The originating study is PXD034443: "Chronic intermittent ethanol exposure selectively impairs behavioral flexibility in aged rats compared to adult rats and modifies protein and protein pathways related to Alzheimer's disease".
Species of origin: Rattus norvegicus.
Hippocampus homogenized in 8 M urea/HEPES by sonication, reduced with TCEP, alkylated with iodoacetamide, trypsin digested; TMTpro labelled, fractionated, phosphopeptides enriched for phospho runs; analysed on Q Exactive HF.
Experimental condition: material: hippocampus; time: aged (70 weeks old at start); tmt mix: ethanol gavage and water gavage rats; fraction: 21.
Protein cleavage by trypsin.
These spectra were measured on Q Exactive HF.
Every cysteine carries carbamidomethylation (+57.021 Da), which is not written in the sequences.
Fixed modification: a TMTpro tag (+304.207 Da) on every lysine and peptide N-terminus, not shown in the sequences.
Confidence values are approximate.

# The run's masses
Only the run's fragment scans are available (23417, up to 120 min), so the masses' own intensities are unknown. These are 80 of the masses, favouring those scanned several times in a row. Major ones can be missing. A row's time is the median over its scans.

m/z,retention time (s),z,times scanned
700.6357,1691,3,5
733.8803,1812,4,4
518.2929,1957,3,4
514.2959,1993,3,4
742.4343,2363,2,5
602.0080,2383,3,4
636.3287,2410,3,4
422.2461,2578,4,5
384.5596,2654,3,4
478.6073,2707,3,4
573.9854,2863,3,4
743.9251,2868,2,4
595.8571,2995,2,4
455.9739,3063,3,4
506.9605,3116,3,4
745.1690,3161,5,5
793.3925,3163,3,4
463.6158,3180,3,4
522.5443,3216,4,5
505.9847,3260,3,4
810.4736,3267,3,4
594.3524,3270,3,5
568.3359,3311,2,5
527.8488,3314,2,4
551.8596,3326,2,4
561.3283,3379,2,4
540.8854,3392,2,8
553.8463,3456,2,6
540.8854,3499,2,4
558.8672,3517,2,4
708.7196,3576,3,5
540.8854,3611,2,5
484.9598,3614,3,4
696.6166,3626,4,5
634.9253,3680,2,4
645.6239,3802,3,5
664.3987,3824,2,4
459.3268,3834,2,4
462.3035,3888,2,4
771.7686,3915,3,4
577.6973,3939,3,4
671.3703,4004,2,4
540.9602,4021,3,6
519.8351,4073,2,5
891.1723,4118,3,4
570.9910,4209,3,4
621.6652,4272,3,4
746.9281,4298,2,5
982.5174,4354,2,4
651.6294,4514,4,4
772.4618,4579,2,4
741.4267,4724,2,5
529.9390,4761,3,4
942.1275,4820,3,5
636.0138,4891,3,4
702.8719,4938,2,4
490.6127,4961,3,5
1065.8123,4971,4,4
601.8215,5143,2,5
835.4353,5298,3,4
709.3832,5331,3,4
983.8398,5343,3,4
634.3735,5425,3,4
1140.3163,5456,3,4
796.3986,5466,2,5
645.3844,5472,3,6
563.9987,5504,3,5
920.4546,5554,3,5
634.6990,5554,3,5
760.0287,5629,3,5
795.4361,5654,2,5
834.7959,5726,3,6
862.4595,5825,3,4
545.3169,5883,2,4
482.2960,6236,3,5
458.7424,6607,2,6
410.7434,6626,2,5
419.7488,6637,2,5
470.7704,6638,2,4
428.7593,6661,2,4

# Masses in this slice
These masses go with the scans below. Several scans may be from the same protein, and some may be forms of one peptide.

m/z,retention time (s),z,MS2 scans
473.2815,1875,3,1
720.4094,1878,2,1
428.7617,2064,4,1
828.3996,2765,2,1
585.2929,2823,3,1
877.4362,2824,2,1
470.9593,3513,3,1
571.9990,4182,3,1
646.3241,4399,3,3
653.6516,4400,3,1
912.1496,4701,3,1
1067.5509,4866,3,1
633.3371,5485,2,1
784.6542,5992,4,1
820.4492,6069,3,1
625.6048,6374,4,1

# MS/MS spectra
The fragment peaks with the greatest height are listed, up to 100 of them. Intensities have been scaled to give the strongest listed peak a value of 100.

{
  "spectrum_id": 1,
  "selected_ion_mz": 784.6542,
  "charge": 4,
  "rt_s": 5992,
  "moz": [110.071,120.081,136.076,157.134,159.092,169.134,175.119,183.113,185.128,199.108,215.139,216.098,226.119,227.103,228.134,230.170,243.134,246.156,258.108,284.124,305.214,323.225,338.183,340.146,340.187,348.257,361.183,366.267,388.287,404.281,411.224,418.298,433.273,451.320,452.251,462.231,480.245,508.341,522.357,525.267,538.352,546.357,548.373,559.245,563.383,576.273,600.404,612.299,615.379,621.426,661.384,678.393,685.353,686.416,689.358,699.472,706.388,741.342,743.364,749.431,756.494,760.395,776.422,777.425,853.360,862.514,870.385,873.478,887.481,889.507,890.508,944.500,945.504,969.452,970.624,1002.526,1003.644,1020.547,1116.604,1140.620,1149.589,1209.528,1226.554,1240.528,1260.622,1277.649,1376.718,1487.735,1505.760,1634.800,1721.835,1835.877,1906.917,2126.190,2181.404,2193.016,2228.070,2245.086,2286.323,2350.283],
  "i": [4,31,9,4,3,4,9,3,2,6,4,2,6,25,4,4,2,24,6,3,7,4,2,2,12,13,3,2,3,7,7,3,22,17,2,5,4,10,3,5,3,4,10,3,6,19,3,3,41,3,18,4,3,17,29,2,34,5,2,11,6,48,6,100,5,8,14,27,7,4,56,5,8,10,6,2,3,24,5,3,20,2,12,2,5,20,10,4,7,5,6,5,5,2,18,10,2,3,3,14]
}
Assignments: y1 at 175.119 | y2 at 246.156 | y3 at 361.183 | y4 at 462.231 | y5 at 576.273 | y6 at 689.358 | y7 at 760.395 | y8 at 873.478 | y9 at 1020.547 | y10 at 1149.589 | y11 at 1277.649 | y12 at 1376.718 | y13 at 1505.760 | y14 at 1634.800 | y15 at 1721.835 | y16 at 1835.877 | y17 at 1906.917 | b1 at 433.273 | b2 at 546.357 | b3 at 706.388 | b4 at 777.425 | b5 at 890.508 | b7 at 1116.604 | y5-NH3 at 559.245 | y7-NH3 at 743.364 | y11-NH3 at 1260.622 | y20-H2O at 2228.070 | a3 at 678.393 | a4 at 749.431 | a5 at 862.514 | int(AI-CO) at 157.134 | int(AI) at 185.128 | int(PE-CO) at 199.108 | int(EI-CO) at 215.139 | int(NT) at 216.098 | int(PE) at 227.103 | int(VQ) at 228.134 | int(EI) at 243.134 | int(QE) at 258.108 | int(IPE) at 340.187 | int(AIPE) at 411.224 | int(PEIAN) at 525.267 | int(PEIANS) at 612.299 | immonium F at 120.081 | whole tag at 305.214
Peptide call: QLCAIPEIANSEEVQEFLALNTDAR - 0.99

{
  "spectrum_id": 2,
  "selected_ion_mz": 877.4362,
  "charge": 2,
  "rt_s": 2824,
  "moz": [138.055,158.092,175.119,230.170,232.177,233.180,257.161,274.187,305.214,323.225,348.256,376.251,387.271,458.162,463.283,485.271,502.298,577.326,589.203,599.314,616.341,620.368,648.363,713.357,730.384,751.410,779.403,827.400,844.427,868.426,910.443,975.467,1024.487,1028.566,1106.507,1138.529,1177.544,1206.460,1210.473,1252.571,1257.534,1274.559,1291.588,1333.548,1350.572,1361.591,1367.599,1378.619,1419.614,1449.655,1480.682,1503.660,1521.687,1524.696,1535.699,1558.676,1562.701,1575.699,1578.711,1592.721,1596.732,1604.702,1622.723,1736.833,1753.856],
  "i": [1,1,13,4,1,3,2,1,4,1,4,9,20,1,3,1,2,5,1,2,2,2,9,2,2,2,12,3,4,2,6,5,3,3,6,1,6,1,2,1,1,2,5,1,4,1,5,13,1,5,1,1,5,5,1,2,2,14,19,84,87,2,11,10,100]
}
Assignments: y1 at 175.119 | y2 at 274.187 | y3 at 387.271 | y4 at 502.298 | y5 at 616.341 | y6 at 730.384 | y7 at 844.427 | y8 at 975.467 | y9 at 1106.507 | y10 at 1177.544 | y11 at 1291.588 | y12 at 1378.619 | b1 at 376.251 | b2 at 463.283 | b3 at 577.326 | b4 at 648.363 | b5 at 779.403 | b6 at 910.443 | b7 at 1024.487 | b8 at 1138.529 | b9 at 1252.571 | b10 at 1367.599 | b11 at 1480.682 | y1-NH3 at 158.092 | y2-NH3 at 257.161 | y4-NH3 at 485.271 | y5-NH3 at 599.314 | y6-NH3 at 713.357 | y7-NH3 at 827.400 | y11-NH3 at 1274.559 | y12-NH3 at 1361.591 | b10-NH3 at 1350.572 | a1 at 348.256 | a4 at 620.368 | a5 at 751.410 | parent-H2O²⁺ at 868.426 | parent at 1753.856 | int(NNND) at 458.162 | whole tag at 305.214
Peptide call: ASNAMMNNNDLVR - 0.99

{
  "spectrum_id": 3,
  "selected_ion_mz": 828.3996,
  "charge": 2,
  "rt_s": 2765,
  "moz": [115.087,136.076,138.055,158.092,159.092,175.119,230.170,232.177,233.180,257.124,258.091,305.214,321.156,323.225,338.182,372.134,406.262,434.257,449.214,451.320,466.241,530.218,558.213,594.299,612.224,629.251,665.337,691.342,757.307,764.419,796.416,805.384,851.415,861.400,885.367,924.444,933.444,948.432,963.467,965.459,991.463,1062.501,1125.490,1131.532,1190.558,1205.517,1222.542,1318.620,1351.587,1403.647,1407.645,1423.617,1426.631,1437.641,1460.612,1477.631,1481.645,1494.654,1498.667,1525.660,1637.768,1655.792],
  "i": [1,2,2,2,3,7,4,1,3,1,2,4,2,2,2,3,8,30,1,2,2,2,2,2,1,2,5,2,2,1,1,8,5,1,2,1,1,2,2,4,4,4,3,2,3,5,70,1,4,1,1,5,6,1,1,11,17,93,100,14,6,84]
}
Assignments: y1 at 175.119 | y2 at 338.182 | y3 at 466.241 | y4 at 594.299 | y5 at 665.337 | y6 at 851.415 | y7 at 965.459 | y8 at 1125.490 | y9 at 1222.542 | b1 at 434.257 | b3 at 691.342 | b4 at 805.384 | b5 at 991.463 | b6 at 1062.501 | b7 at 1190.558 | b8 at 1318.620 | y1-NH3 at 158.092 | y2-NH3 at 321.156 | y3-NH3 at 449.214 | y7-NH3 at 948.432 | y9-NH3 at 1205.517 | a1 at 406.262 | a5 at 963.467 | parent at 1655.792 | int(PCN) at 372.134 | int(PCNW) at 558.213 | int(PCNWA) at 629.251 | int(PCNWAQ) at 757.307 | immonium Y at 136.076 | immonium W at 159.092 | whole tag at 305.214
Peptide call: EPCNWAQQYR - 0.99

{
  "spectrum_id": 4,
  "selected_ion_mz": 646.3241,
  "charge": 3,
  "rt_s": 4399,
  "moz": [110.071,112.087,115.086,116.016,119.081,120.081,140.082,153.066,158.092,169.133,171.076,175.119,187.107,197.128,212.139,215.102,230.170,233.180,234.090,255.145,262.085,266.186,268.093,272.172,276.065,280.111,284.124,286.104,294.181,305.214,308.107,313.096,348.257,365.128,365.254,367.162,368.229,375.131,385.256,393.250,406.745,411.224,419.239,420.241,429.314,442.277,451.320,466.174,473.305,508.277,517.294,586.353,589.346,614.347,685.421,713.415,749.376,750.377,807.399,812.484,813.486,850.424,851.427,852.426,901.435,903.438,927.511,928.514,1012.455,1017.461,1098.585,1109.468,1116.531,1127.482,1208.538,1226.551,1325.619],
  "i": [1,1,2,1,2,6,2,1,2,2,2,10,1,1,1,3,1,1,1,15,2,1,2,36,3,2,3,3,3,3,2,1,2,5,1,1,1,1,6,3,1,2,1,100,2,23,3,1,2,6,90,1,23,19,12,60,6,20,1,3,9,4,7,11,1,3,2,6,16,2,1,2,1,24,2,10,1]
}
Assignments: y1 at 175.119 | y2 at 272.172 | y3 at 385.256 | y4 at 442.277 | y5 at 589.346 | y6 at 749.376 | y7 at 850.424 | b1 at 420.241 | b2 at 517.294 | b3 at 614.347 | b4 at 713.415 | b5 at 812.484 | b6 at 927.511 | y1-NH3 at 158.092 | y2-NH3 at 255.145 | y3-NH3 at 368.229 | a3 at 586.353 | a4 at 685.421 | int(PV-CO) at 169.133 | int(VD-CO) at 187.107 | int(PV) at 197.128 | int(VD) at 215.102 | int(CT-CO) at 234.090 | int(CT) at 262.085 | int(DC) at 276.065 | int(CF-CO) at 280.111 | int(PPV) at 294.181 | int(CF) at 308.107 | int(CFG) at 365.128 | int(VDC) at 375.131 | int(PPVV) at 393.250 | int(PVVD) at 411.224 | int(TCFG) at 466.174 | int(PPVVD) at 508.277 | immonium R-NH3 at 112.087 | immonium F at 120.081 | whole tag at 305.214
Peptide call: DPPVVDCTCFGLPR - 0.99

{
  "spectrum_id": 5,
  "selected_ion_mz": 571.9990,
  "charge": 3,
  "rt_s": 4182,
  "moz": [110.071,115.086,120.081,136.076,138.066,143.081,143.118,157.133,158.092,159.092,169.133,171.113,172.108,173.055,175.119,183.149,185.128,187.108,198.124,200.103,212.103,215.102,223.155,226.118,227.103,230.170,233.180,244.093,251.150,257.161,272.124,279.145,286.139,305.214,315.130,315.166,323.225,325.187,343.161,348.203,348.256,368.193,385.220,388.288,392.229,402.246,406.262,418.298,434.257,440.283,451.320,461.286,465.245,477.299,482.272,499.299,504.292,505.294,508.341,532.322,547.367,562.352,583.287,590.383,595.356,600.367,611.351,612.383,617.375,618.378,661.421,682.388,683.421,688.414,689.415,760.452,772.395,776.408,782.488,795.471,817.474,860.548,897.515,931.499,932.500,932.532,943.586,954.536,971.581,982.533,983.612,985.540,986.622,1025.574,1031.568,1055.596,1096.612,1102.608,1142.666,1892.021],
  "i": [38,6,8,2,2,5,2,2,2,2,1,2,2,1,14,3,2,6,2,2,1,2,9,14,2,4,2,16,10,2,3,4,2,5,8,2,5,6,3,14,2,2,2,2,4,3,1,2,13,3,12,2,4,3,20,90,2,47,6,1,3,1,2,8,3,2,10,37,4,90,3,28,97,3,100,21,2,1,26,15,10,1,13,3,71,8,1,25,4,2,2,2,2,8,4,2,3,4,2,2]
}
Assignments: y1 at 175.119 | y3 at 402.246 | y4 at 499.299 | y5 at 612.383 | y6 at 683.421 | y7 at 782.488 | y8 at 897.515 | y9 at 954.536 | y10 at 1025.574 | y11 at 1096.612 | b1 at 434.257 | b2 at 505.294 | b3 at 618.378 | b4 at 689.415 | b5 at 760.452 | b6 at 817.474 | b7 at 932.500 | b8 at 1031.568 | b9 at 1102.608 | y1-NH3 at 158.092 | y2-NH3 at 257.161 | y3-NH3 at 385.220 | y4-NH3 at 482.272 | y5-NH3 at 595.356 | b3-H2O at 600.367 | a1 at 406.262 | a2 at 477.299 | a3 at 590.383 | a4 at 661.421 | int(AA-CO) at 115.086 | int(AA) at 143.081 | int(VA-CO) at 143.118 | int(AL-CO) at 157.133 | int(VA) at 171.113 | int(GD) at 173.055 | int(AL) at 185.128 | int(DV-CO) at 187.108 | int(PQ-CO) at 198.124 | int(AAG) at 200.103 | int(DV) at 215.102 | int(PQ) at 226.118 | int(AGD) at 244.093 | int(GDV) at 272.124 | int(DVA) at 286.139 | int(AAGD) at 315.130 | int(PQV) at 325.187 | int(AGDV) at 343.161 | whole tag at 305.214
Peptide call: EALAAGDVALPQVR - 0.99

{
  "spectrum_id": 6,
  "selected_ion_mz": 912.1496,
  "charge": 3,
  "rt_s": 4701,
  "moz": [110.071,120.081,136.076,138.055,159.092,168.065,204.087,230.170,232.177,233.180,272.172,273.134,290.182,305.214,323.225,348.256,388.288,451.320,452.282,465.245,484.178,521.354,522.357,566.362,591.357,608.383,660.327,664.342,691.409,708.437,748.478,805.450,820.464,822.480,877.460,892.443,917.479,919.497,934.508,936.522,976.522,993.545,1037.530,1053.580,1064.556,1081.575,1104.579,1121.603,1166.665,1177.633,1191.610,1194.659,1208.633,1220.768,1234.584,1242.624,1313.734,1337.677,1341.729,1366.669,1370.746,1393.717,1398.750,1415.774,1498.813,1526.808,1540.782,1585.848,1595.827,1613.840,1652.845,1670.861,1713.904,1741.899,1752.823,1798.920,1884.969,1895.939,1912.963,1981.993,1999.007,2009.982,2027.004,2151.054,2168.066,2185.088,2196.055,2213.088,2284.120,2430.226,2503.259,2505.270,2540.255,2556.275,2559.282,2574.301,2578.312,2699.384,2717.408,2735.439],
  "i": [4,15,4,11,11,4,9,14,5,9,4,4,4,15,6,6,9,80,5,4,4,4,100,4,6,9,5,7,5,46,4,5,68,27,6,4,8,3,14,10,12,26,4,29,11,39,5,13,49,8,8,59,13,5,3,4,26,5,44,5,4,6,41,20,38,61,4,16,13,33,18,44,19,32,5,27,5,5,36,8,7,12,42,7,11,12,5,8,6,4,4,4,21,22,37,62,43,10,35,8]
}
Assignments: y1 at 451.320 | y2 at 522.357 | y3 at 708.437 | y4 at 822.480 | y5 at 936.522 | y6 at 993.545 | y8 at 1121.603 | y9 at 1208.633 | y11 at 1393.717 | y12 at 1540.782 | b1 at 452.282 | b2 at 608.383 | b4 at 820.464 | b5 at 934.508 | b6 at 1081.575 | b7 at 1194.659 | b8 at 1341.729 | b9 at 1398.750 | b10 at 1526.808 | b11 at 1613.840 | b12 at 1670.861 | b13 at 1741.899 | b14 at 1798.920 | b15 at 1912.963 | b16 at 2027.004 | b17 at 2213.088 | b18 at 2284.120 | y3-NH3 at 691.409 | y4-NH3 at 805.450 | y5-NH3 at 919.497 | y6-NH3 at 976.522 | y8-NH3 at 1104.579 | y9-NH3 at 1191.610 | b2-NH3 at 591.357 | b5-NH3 at 917.479 | b6-NH3 at 1064.556 | b7-NH3 at 1177.633 | b11-H2O at 1595.827 | b12-H2O at 1652.845 | b15-NH3 at 1895.939 | b16-NH3 at 2009.982 | b17-NH3 at 2196.055 | a6 at 1053.580 | a7 at 1166.665 | a8 at 1313.734 | a9 at 1370.746 | a10 at 1498.813 | a11 at 1585.848 | a13 at 1713.904 | a15 at 1884.969 | a16 at 1999.007 | a17 at 2185.088 | immonium F at 120.081 | immonium W at 159.092 | whole tag at 305.214
Peptide call: FRPDNFIFGQSGAGNNWAK - 0.99

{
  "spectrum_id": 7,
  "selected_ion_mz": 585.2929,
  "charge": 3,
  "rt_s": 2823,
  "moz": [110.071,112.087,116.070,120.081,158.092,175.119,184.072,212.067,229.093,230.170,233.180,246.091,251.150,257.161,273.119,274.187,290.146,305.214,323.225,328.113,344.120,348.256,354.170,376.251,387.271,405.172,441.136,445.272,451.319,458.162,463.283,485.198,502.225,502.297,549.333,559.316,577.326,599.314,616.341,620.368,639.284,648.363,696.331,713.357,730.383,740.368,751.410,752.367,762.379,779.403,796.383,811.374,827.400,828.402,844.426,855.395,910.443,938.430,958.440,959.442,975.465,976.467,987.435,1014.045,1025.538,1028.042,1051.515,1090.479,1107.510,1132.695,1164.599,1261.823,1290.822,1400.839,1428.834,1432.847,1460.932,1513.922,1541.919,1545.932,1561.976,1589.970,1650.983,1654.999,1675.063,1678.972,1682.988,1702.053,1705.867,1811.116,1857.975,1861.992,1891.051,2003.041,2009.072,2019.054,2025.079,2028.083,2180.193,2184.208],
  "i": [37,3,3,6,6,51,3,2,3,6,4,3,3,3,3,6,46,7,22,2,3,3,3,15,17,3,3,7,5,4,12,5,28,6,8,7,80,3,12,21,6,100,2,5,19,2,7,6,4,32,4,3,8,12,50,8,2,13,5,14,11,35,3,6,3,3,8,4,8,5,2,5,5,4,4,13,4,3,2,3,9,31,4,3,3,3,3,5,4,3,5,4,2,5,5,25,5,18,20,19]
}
Same neutral mass as scan 2, at another charge and at about the same time. Shared peaks include that scan's y1, y2, y3, y4, y5, y6, y7 and y8.
Assignments: y1 at 175.119 | y2 at 274.187 | y3 at 387.271 | y4 at 502.297 | y5 at 616.341 | y6 at 730.383 | y7 at 844.426 | y8 at 975.465 | b1 at 376.251 | b2 at 463.283 | b3 at 577.326 | b4 at 648.363 | b5 at 779.403 | b6 at 910.443 | y1-NH3 at 158.092 | y2-NH3 at 257.161 | y5-NH3 at 599.314 | y6-NH3 at 713.357 | y7-NH3 at 827.400 | y8-NH3 at 958.440 | b2-H2O at 445.272 | b3-H2O at 559.316 | b5-NH3 at 762.379 | a1 at 348.256 | a3 at 549.333 | a4 at 620.368 | a5 at 751.410 | int(NN) at 229.093 | int(MN) at 246.091 | int(SNA) at 273.119 | int(NND) at 344.120 | int(NNND) at 458.162 | immonium R-NH3 at 112.087 | whole tag at 305.214
Peptide call: ASNAMMNNNDLVR - 0.99

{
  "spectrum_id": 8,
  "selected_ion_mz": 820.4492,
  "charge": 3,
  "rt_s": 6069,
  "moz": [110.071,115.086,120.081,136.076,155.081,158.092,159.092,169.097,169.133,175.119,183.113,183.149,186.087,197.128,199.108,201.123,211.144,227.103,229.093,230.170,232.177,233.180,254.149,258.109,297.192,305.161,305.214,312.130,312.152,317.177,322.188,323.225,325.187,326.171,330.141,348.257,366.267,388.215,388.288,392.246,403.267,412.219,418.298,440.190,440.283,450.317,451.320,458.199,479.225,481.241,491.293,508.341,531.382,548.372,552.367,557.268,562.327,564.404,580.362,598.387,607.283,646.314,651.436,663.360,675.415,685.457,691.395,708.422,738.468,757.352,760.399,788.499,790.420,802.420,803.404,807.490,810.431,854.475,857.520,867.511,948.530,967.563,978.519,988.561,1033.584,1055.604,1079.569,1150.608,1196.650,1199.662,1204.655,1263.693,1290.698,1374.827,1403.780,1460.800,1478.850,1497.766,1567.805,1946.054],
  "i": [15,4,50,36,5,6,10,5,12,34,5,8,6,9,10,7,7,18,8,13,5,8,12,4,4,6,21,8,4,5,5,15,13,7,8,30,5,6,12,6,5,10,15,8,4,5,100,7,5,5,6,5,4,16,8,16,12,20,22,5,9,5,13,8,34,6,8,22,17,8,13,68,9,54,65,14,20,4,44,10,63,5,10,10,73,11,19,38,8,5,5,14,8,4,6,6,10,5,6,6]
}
Assignments: y1 at 451.320 | y2 at 580.362 | y3 at 708.422 | y4 at 807.490 | y6 at 1033.584 | y7 at 1196.650 | b1 at 491.293 | b2 at 562.327 | b3 at 675.415 | b4 at 788.499 | b5 at 948.530 | b6 at 1079.569 | b7 at 1150.608 | b8 at 1263.693 | y3-NH3 at 691.395 | int(PEV) at 326.171 | immonium Y at 136.076 | immonium W at 159.092 | whole tag at 305.214
Peptide call: WALLCMALYPEVQEK - 0.99

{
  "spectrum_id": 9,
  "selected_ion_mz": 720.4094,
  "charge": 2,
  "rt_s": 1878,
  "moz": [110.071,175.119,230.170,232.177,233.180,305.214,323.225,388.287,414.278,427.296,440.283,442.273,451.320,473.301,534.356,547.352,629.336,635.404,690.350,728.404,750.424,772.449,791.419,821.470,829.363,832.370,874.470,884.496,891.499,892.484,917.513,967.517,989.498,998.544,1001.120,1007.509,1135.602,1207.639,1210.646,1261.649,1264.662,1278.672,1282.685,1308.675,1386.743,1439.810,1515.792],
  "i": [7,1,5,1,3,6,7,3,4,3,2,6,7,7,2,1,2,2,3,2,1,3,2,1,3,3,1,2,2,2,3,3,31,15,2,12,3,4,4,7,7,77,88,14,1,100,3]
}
Assignments: y1 at 451.320 | y4 at 772.449 | y6 at 998.544 | b1 at 442.273 | b6 at 989.498 | a1 at 414.278 | parent at 1439.810 | immonium H at 110.071 | whole tag at 305.214
Peptide call: HPELADK, carrying a sodium ion in place of a proton (+21.982 Da) at an undetermined site - 0.90

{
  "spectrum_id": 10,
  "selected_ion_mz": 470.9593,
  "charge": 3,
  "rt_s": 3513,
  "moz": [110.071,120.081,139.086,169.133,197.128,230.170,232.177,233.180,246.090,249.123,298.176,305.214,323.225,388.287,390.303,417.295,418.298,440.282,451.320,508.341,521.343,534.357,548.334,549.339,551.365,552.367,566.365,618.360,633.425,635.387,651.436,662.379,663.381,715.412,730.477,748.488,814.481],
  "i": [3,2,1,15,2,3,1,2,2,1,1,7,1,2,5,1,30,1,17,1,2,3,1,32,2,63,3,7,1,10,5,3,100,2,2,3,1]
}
Assignments: y1 at 451.320 | y2 at 552.367 | y3 at 651.436 | y4 at 748.488 | b1 at 418.298 | b2 at 549.339 | b3 at 663.381 | y2-H2O at 534.357 | y3-H2O at 633.425 | y4-H2O at 730.477 | a1 at 390.303 | a2 at 521.343 | a3 at 635.387 | int(PV-CO) at 169.133 | int(PV) at 197.128 | int(MN) at 246.090 | int(PVT) at 298.176 | whole tag at 305.214
Peptide call: LMNPVTK - 0.99

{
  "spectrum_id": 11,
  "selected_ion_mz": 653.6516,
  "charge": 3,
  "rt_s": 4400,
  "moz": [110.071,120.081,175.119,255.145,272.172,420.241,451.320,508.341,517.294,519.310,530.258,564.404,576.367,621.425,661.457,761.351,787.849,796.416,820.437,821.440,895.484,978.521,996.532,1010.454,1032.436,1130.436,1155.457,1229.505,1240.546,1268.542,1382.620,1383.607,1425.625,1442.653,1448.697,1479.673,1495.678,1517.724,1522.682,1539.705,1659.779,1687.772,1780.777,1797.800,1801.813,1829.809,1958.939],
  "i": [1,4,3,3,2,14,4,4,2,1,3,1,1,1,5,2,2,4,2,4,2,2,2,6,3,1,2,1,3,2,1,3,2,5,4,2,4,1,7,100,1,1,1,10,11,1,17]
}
Assignments: y1 at 175.119 | y2 at 272.172 | y8 at 1010.454 | y12 at 1442.653 | y13 at 1539.705 | b1 at 420.241 | b2 at 517.294 | b12 at 1687.772 | y2-NH3 at 255.145 | y9-NH3 at 1130.436 | y10-NH3 at 1229.505 | y12-NH3 at 1425.625 | y13-NH3 at 1522.682 | y13-H2O²⁺ at 761.351 | a12 at 1659.779 | parent at 1958.939 | int(PPVVD(+21.98)) at 530.258 | immonium F at 120.081
Peptide call: DPPVVDCTCFGLPR plus a sodium ion in place of a proton (+21.982 Da), site not determined - 0.40 / other - 0.60

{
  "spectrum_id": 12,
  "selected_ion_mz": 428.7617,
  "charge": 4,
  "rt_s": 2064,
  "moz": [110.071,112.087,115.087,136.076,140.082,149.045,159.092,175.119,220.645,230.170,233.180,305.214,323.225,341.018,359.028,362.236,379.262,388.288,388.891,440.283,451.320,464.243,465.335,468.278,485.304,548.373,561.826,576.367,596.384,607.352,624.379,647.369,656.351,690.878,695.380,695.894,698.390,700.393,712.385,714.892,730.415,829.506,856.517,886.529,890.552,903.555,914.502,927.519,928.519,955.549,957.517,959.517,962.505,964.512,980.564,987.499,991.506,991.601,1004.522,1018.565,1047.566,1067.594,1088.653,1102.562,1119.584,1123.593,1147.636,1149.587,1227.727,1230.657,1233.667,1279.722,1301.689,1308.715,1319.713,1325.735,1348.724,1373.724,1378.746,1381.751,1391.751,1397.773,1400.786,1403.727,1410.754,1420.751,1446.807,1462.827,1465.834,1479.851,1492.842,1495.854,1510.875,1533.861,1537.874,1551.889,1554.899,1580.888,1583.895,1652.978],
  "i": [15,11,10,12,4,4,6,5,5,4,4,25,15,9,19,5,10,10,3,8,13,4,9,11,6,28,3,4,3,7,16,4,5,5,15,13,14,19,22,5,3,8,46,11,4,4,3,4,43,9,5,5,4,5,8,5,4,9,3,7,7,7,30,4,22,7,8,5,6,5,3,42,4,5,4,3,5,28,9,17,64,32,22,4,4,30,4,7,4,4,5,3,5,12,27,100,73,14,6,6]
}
Assignments: y1 at 451.320 | y2 at 548.373 | y4 at 890.552 | y5 at 991.601 | y6 at 1088.653 | b1 at 468.278 | b2 at 624.379 | b6³⁺ at 388.891 | y7-NH3 at 1227.727 | b2-NH3 at 607.352 | b6-NH3 at 1147.636 | a1 at 440.283 | a2 at 596.384 | parent²⁺ at 856.517 | immonium R-NH3 at 112.087 | immonium Y at 136.076 | immonium W at 159.092 | whole tag at 305.214
Peptide call: YRPTWRPK - 0.90

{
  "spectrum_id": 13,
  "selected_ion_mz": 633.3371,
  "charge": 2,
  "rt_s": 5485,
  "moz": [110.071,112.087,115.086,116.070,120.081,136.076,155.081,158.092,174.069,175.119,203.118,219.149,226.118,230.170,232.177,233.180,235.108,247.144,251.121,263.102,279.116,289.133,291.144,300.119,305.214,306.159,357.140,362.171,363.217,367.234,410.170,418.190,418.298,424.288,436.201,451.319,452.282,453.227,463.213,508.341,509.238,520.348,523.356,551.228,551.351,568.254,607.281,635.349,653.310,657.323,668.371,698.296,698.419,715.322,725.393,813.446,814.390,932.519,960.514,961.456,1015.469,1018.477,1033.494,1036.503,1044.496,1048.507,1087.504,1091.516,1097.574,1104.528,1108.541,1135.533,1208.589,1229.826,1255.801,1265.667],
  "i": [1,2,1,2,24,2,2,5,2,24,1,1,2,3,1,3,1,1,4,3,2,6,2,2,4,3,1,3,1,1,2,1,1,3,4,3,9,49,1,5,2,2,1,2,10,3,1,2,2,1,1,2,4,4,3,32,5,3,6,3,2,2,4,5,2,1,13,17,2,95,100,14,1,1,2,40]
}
Assignments: y1 at 175.119 | y2 at 306.159 | y3 at 453.227 | y4 at 568.254 | y5 at 715.322 | y6 at 814.390 | b1 at 452.282 | b2 at 551.351 | b3 at 698.419 | b4 at 813.446 | b5 at 960.514 | y1-NH3 at 158.092 | y2-NH3 at 289.133 | y3-NH3 at 436.201 | y4-NH3 at 551.228 | y5-NH3 at 698.296 | a1 at 424.288 | a2 at 523.356 | a5 at 932.519 | parent at 1265.667 | int(VFD) at 362.171 | int(FDF) at 410.170 | int(VFDF) at 509.238 | immonium R-NH3 at 112.087 | immonium F at 120.081 | whole tag at 305.214
Peptide call: FVFDFMR - 0.99

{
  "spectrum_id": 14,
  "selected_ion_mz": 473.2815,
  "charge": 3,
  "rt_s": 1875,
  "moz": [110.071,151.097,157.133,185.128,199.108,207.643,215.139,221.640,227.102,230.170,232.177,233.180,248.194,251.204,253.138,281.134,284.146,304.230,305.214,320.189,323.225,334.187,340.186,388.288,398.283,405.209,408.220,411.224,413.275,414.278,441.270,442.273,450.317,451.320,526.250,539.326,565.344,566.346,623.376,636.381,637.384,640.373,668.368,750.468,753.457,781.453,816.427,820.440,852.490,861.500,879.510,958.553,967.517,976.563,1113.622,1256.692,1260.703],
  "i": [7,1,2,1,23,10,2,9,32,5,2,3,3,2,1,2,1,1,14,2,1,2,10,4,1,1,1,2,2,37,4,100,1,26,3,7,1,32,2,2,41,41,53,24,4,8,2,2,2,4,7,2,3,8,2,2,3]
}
Against scan 9, this peptide measures about 21.98 Da lighter. Recurring here: scan 9's b1 and y1. Moved by the same mass: scan 9's b6 to 967.517, y4 to 750.468, y6 to 976.563.
Assignments: y1 at 451.320 | y2 at 566.346 | y3 at 637.384 | y4 at 750.468 | y5 at 879.510 | y6 at 976.563 | b1 at 442.273 | b1²⁺ at 221.640 | b2 at 539.326 | b3 at 668.368 | b4 at 781.453 | b5 at 852.490 | b6 at 967.517 | y5-H2O at 861.500 | y6-H2O at 958.553 | a1 at 414.278 | a3 at 640.373 | a4 at 753.457 | int(LA-CO) at 157.133 | int(LA) at 185.128 | int(PE-CO) at 199.108 | int(PE) at 227.102 | int(PEL) at 340.186 | int(PELA) at 411.224 | int(PELAD) at 526.250 | immonium H at 110.071 | whole tag at 305.214
Peptide call: HPELADK - 0.99

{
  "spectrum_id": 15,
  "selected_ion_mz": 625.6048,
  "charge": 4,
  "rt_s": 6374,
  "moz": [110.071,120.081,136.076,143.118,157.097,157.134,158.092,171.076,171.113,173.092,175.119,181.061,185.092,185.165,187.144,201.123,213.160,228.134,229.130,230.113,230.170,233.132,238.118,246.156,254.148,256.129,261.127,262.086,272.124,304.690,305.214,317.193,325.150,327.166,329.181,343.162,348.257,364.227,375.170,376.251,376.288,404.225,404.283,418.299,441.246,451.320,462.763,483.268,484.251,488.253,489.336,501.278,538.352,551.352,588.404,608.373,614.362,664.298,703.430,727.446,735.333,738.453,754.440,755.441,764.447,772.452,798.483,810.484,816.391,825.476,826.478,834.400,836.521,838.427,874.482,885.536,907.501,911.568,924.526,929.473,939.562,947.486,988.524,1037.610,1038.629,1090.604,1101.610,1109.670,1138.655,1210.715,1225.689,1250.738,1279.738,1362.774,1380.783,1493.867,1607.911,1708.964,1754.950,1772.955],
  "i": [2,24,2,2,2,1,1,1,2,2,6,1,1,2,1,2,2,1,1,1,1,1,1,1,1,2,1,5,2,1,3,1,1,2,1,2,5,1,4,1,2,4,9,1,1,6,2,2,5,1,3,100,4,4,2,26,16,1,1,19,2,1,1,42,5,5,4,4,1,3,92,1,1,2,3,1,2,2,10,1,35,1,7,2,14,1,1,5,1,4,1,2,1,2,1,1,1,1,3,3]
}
Assignments: y1 at 175.119 | y2 at 246.156 | y3 at 317.193 | y4 at 404.225 | y5 at 501.278 | y6 at 614.362 | y7 at 727.446 | y7²⁺ at 364.227 | y8 at 874.482 | y9 at 988.524 | y10 at 1101.610 | b1 at 404.283 | b2 at 551.352 | b3 at 608.373 | b4 at 755.441 | b5 at 826.478 | b6 at 939.562 | b7 at 1038.629 | b8 at 1109.670 | b9 at 1210.715 | b14 at 1772.955 | y1-NH3 at 158.092 | y2-NH3 at 229.130 | y5-H2O at 483.268 | y5-NH3 at 484.251 | y8-CH4SO at 810.484 | y9-CH4SO at 924.526 | y10-CH4SO at 1037.610 | y11-CH4SO at 1138.655 | y12-CH4SO at 1225.689 | b10-H2O at 1279.738 | b11-H2O at 1380.783 | b12-H2O at 1493.867 | b13-H2O at 1607.911 | b14-CH4SO at 1708.964 | b14-H2O at 1754.950 | a1 at 376.288 | a5 at 798.483 | a6 at 911.568 | int(VA-CO) at 143.118 | int(PS-CO) at 157.097 | int(VA) at 171.113 | int(AT) at 173.092 | int(PS) at 185.092 | int(IV-CO) at 185.165 | int(IV) at 213.160 | int(LN) at 228.134 | int(SAA) at 230.113 | int(M(+15.99)L-CO) at 233.132 | int(PSA-H2O) at 238.118 | int(PSA) at 256.129 | int(M(+15.99)L) at 261.127 | int(NM(+15.99)) at 262.086 | int(PSAA) at 327.166 | int(TLN) at 329.181 | int(LNM(+15.99)) at 375.170 | int(LNM(+15.99)L) at 488.253 | immonium F at 120.081 | whole tag at 305.214
Peptide call: VFGFAIVATSTLNM(+15.99)LIPSAAR - 0.99

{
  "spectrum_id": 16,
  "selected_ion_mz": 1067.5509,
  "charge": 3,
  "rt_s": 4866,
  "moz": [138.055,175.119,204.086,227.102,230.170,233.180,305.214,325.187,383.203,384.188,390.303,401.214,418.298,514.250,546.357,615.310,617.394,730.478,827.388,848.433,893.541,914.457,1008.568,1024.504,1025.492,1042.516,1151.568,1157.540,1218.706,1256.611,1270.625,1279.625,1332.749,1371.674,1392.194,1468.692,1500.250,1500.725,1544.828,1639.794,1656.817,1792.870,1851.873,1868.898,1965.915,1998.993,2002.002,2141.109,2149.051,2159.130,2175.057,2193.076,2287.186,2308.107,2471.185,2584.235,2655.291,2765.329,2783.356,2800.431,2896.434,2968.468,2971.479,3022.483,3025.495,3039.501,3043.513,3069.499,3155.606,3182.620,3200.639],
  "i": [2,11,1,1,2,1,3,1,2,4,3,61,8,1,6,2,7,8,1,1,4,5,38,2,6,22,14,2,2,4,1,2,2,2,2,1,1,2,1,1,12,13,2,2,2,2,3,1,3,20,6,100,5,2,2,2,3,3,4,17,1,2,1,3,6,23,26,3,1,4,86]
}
Assignments: y1 at 175.119 | y3 at 401.214 | y8 at 914.457 | y9 at 1042.516 | y10 at 1157.540 | y11 at 1270.625 | y12 at 1371.674 | y13 at 1500.725 | y14 at 1656.817 | y16 at 1868.898 | y19 at 2193.076 | y20 at 2308.107 | y21 at 2471.185 | y22 at 2584.235 | y23 at 2655.291 | y24 at 2783.356 | b1 at 418.298 | b2 at 546.357 | b3 at 617.394 | b4 at 730.478 | b5 at 893.541 | b6 at 1008.568 | b8 at 1218.706 | b9 at 1332.749 | b11 at 1544.828 | b16 at 2159.130 | b17 at 2287.186 | b22 at 2800.431 | y3-H2O at 383.203 | y3-NH3 at 384.188 | y9-H2O at 1024.504 | y9-NH3 at 1025.492 | y14-NH3 at 1639.794 | y16-NH3 at 1851.873 | y17-NH3 at 1965.915 | y19-H2O at 2175.057 | y24-H2O at 2765.329 | b16-H2O at 2141.109 | a1 at 390.303 | parent at 3200.639 | int(PE) at 227.102 | int(PIN) at 325.187 | int(PSLTD) at 514.250 | whole tag at 305.214
Peptide call: LQALYDPINPDRETLDQPSLTDPER - 0.50 / IQALYDPINPDRETLDQPSLTDPER - 0.50
I/L variants: identical fragment masses.

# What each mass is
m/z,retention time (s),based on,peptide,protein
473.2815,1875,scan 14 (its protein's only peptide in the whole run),HPELADK,Rps10 (rests on one peptide)
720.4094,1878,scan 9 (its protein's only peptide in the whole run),HPELADK + a sodium ion in place of a proton (+21.982 Da) (site open),Rps10 (rests on one peptide)
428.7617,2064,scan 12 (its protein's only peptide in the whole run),YRPTWRPK,Usp54 (rests on one peptide)
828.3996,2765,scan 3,EPCNWAQQYR,Tmem143
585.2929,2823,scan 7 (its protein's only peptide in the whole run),ASNAMMNNNDLVR,Tmod1 (rests on one peptide)
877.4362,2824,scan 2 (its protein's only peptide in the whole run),ASNAMMNNNDLVR,Tmod1 (rests on one peptide)
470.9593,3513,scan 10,LMNPVTK,Slc17a7
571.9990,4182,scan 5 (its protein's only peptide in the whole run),EALAAGDVALPQVR,Ydjc (rests on one peptide)
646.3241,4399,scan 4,DPPVVDCTCFGLPR,Slc17a7
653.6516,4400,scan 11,DPPVVDCTCFGLPR with a sodium ion in place of a proton (+21.982 Da) (unlocalised) (only a guess),"Slc17a7, if the peptide is right"
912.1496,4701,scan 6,FRPDNFIFGQSGAGNNWAK,Tubb3
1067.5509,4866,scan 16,LQALYDPINPDRETLDQPSLTDPER (I or L uncertain),Tmem143
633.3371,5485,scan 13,FVFDFMR,Wdfy3
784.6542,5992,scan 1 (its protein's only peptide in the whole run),QLCAIPEIANSEEVQEFLALNTDAR,Snx19 (rests on one peptide)
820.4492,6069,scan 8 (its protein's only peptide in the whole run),WALLCMALYPEVQEK,Cyp2j3 (rests on one peptide)
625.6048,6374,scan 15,VFGFAIVATSTLNM(+15.99)LIPSAAR,Slc17a7

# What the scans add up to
- Scans 3 and 16: 2 peptides of Transmembrane protein 143 (Tmem143, D3ZSD8). These scans cover residues 59-68 and 119-143 of its 458 residues.
- Scans 4, 10 and 15: 3 peptides of Vesicular glutamate transporter 1 (Slc17a7, Q62634). These scans cover residues 48-61, 146-166 and 284-290 of its 560 residues. Scan 11 may belong here too.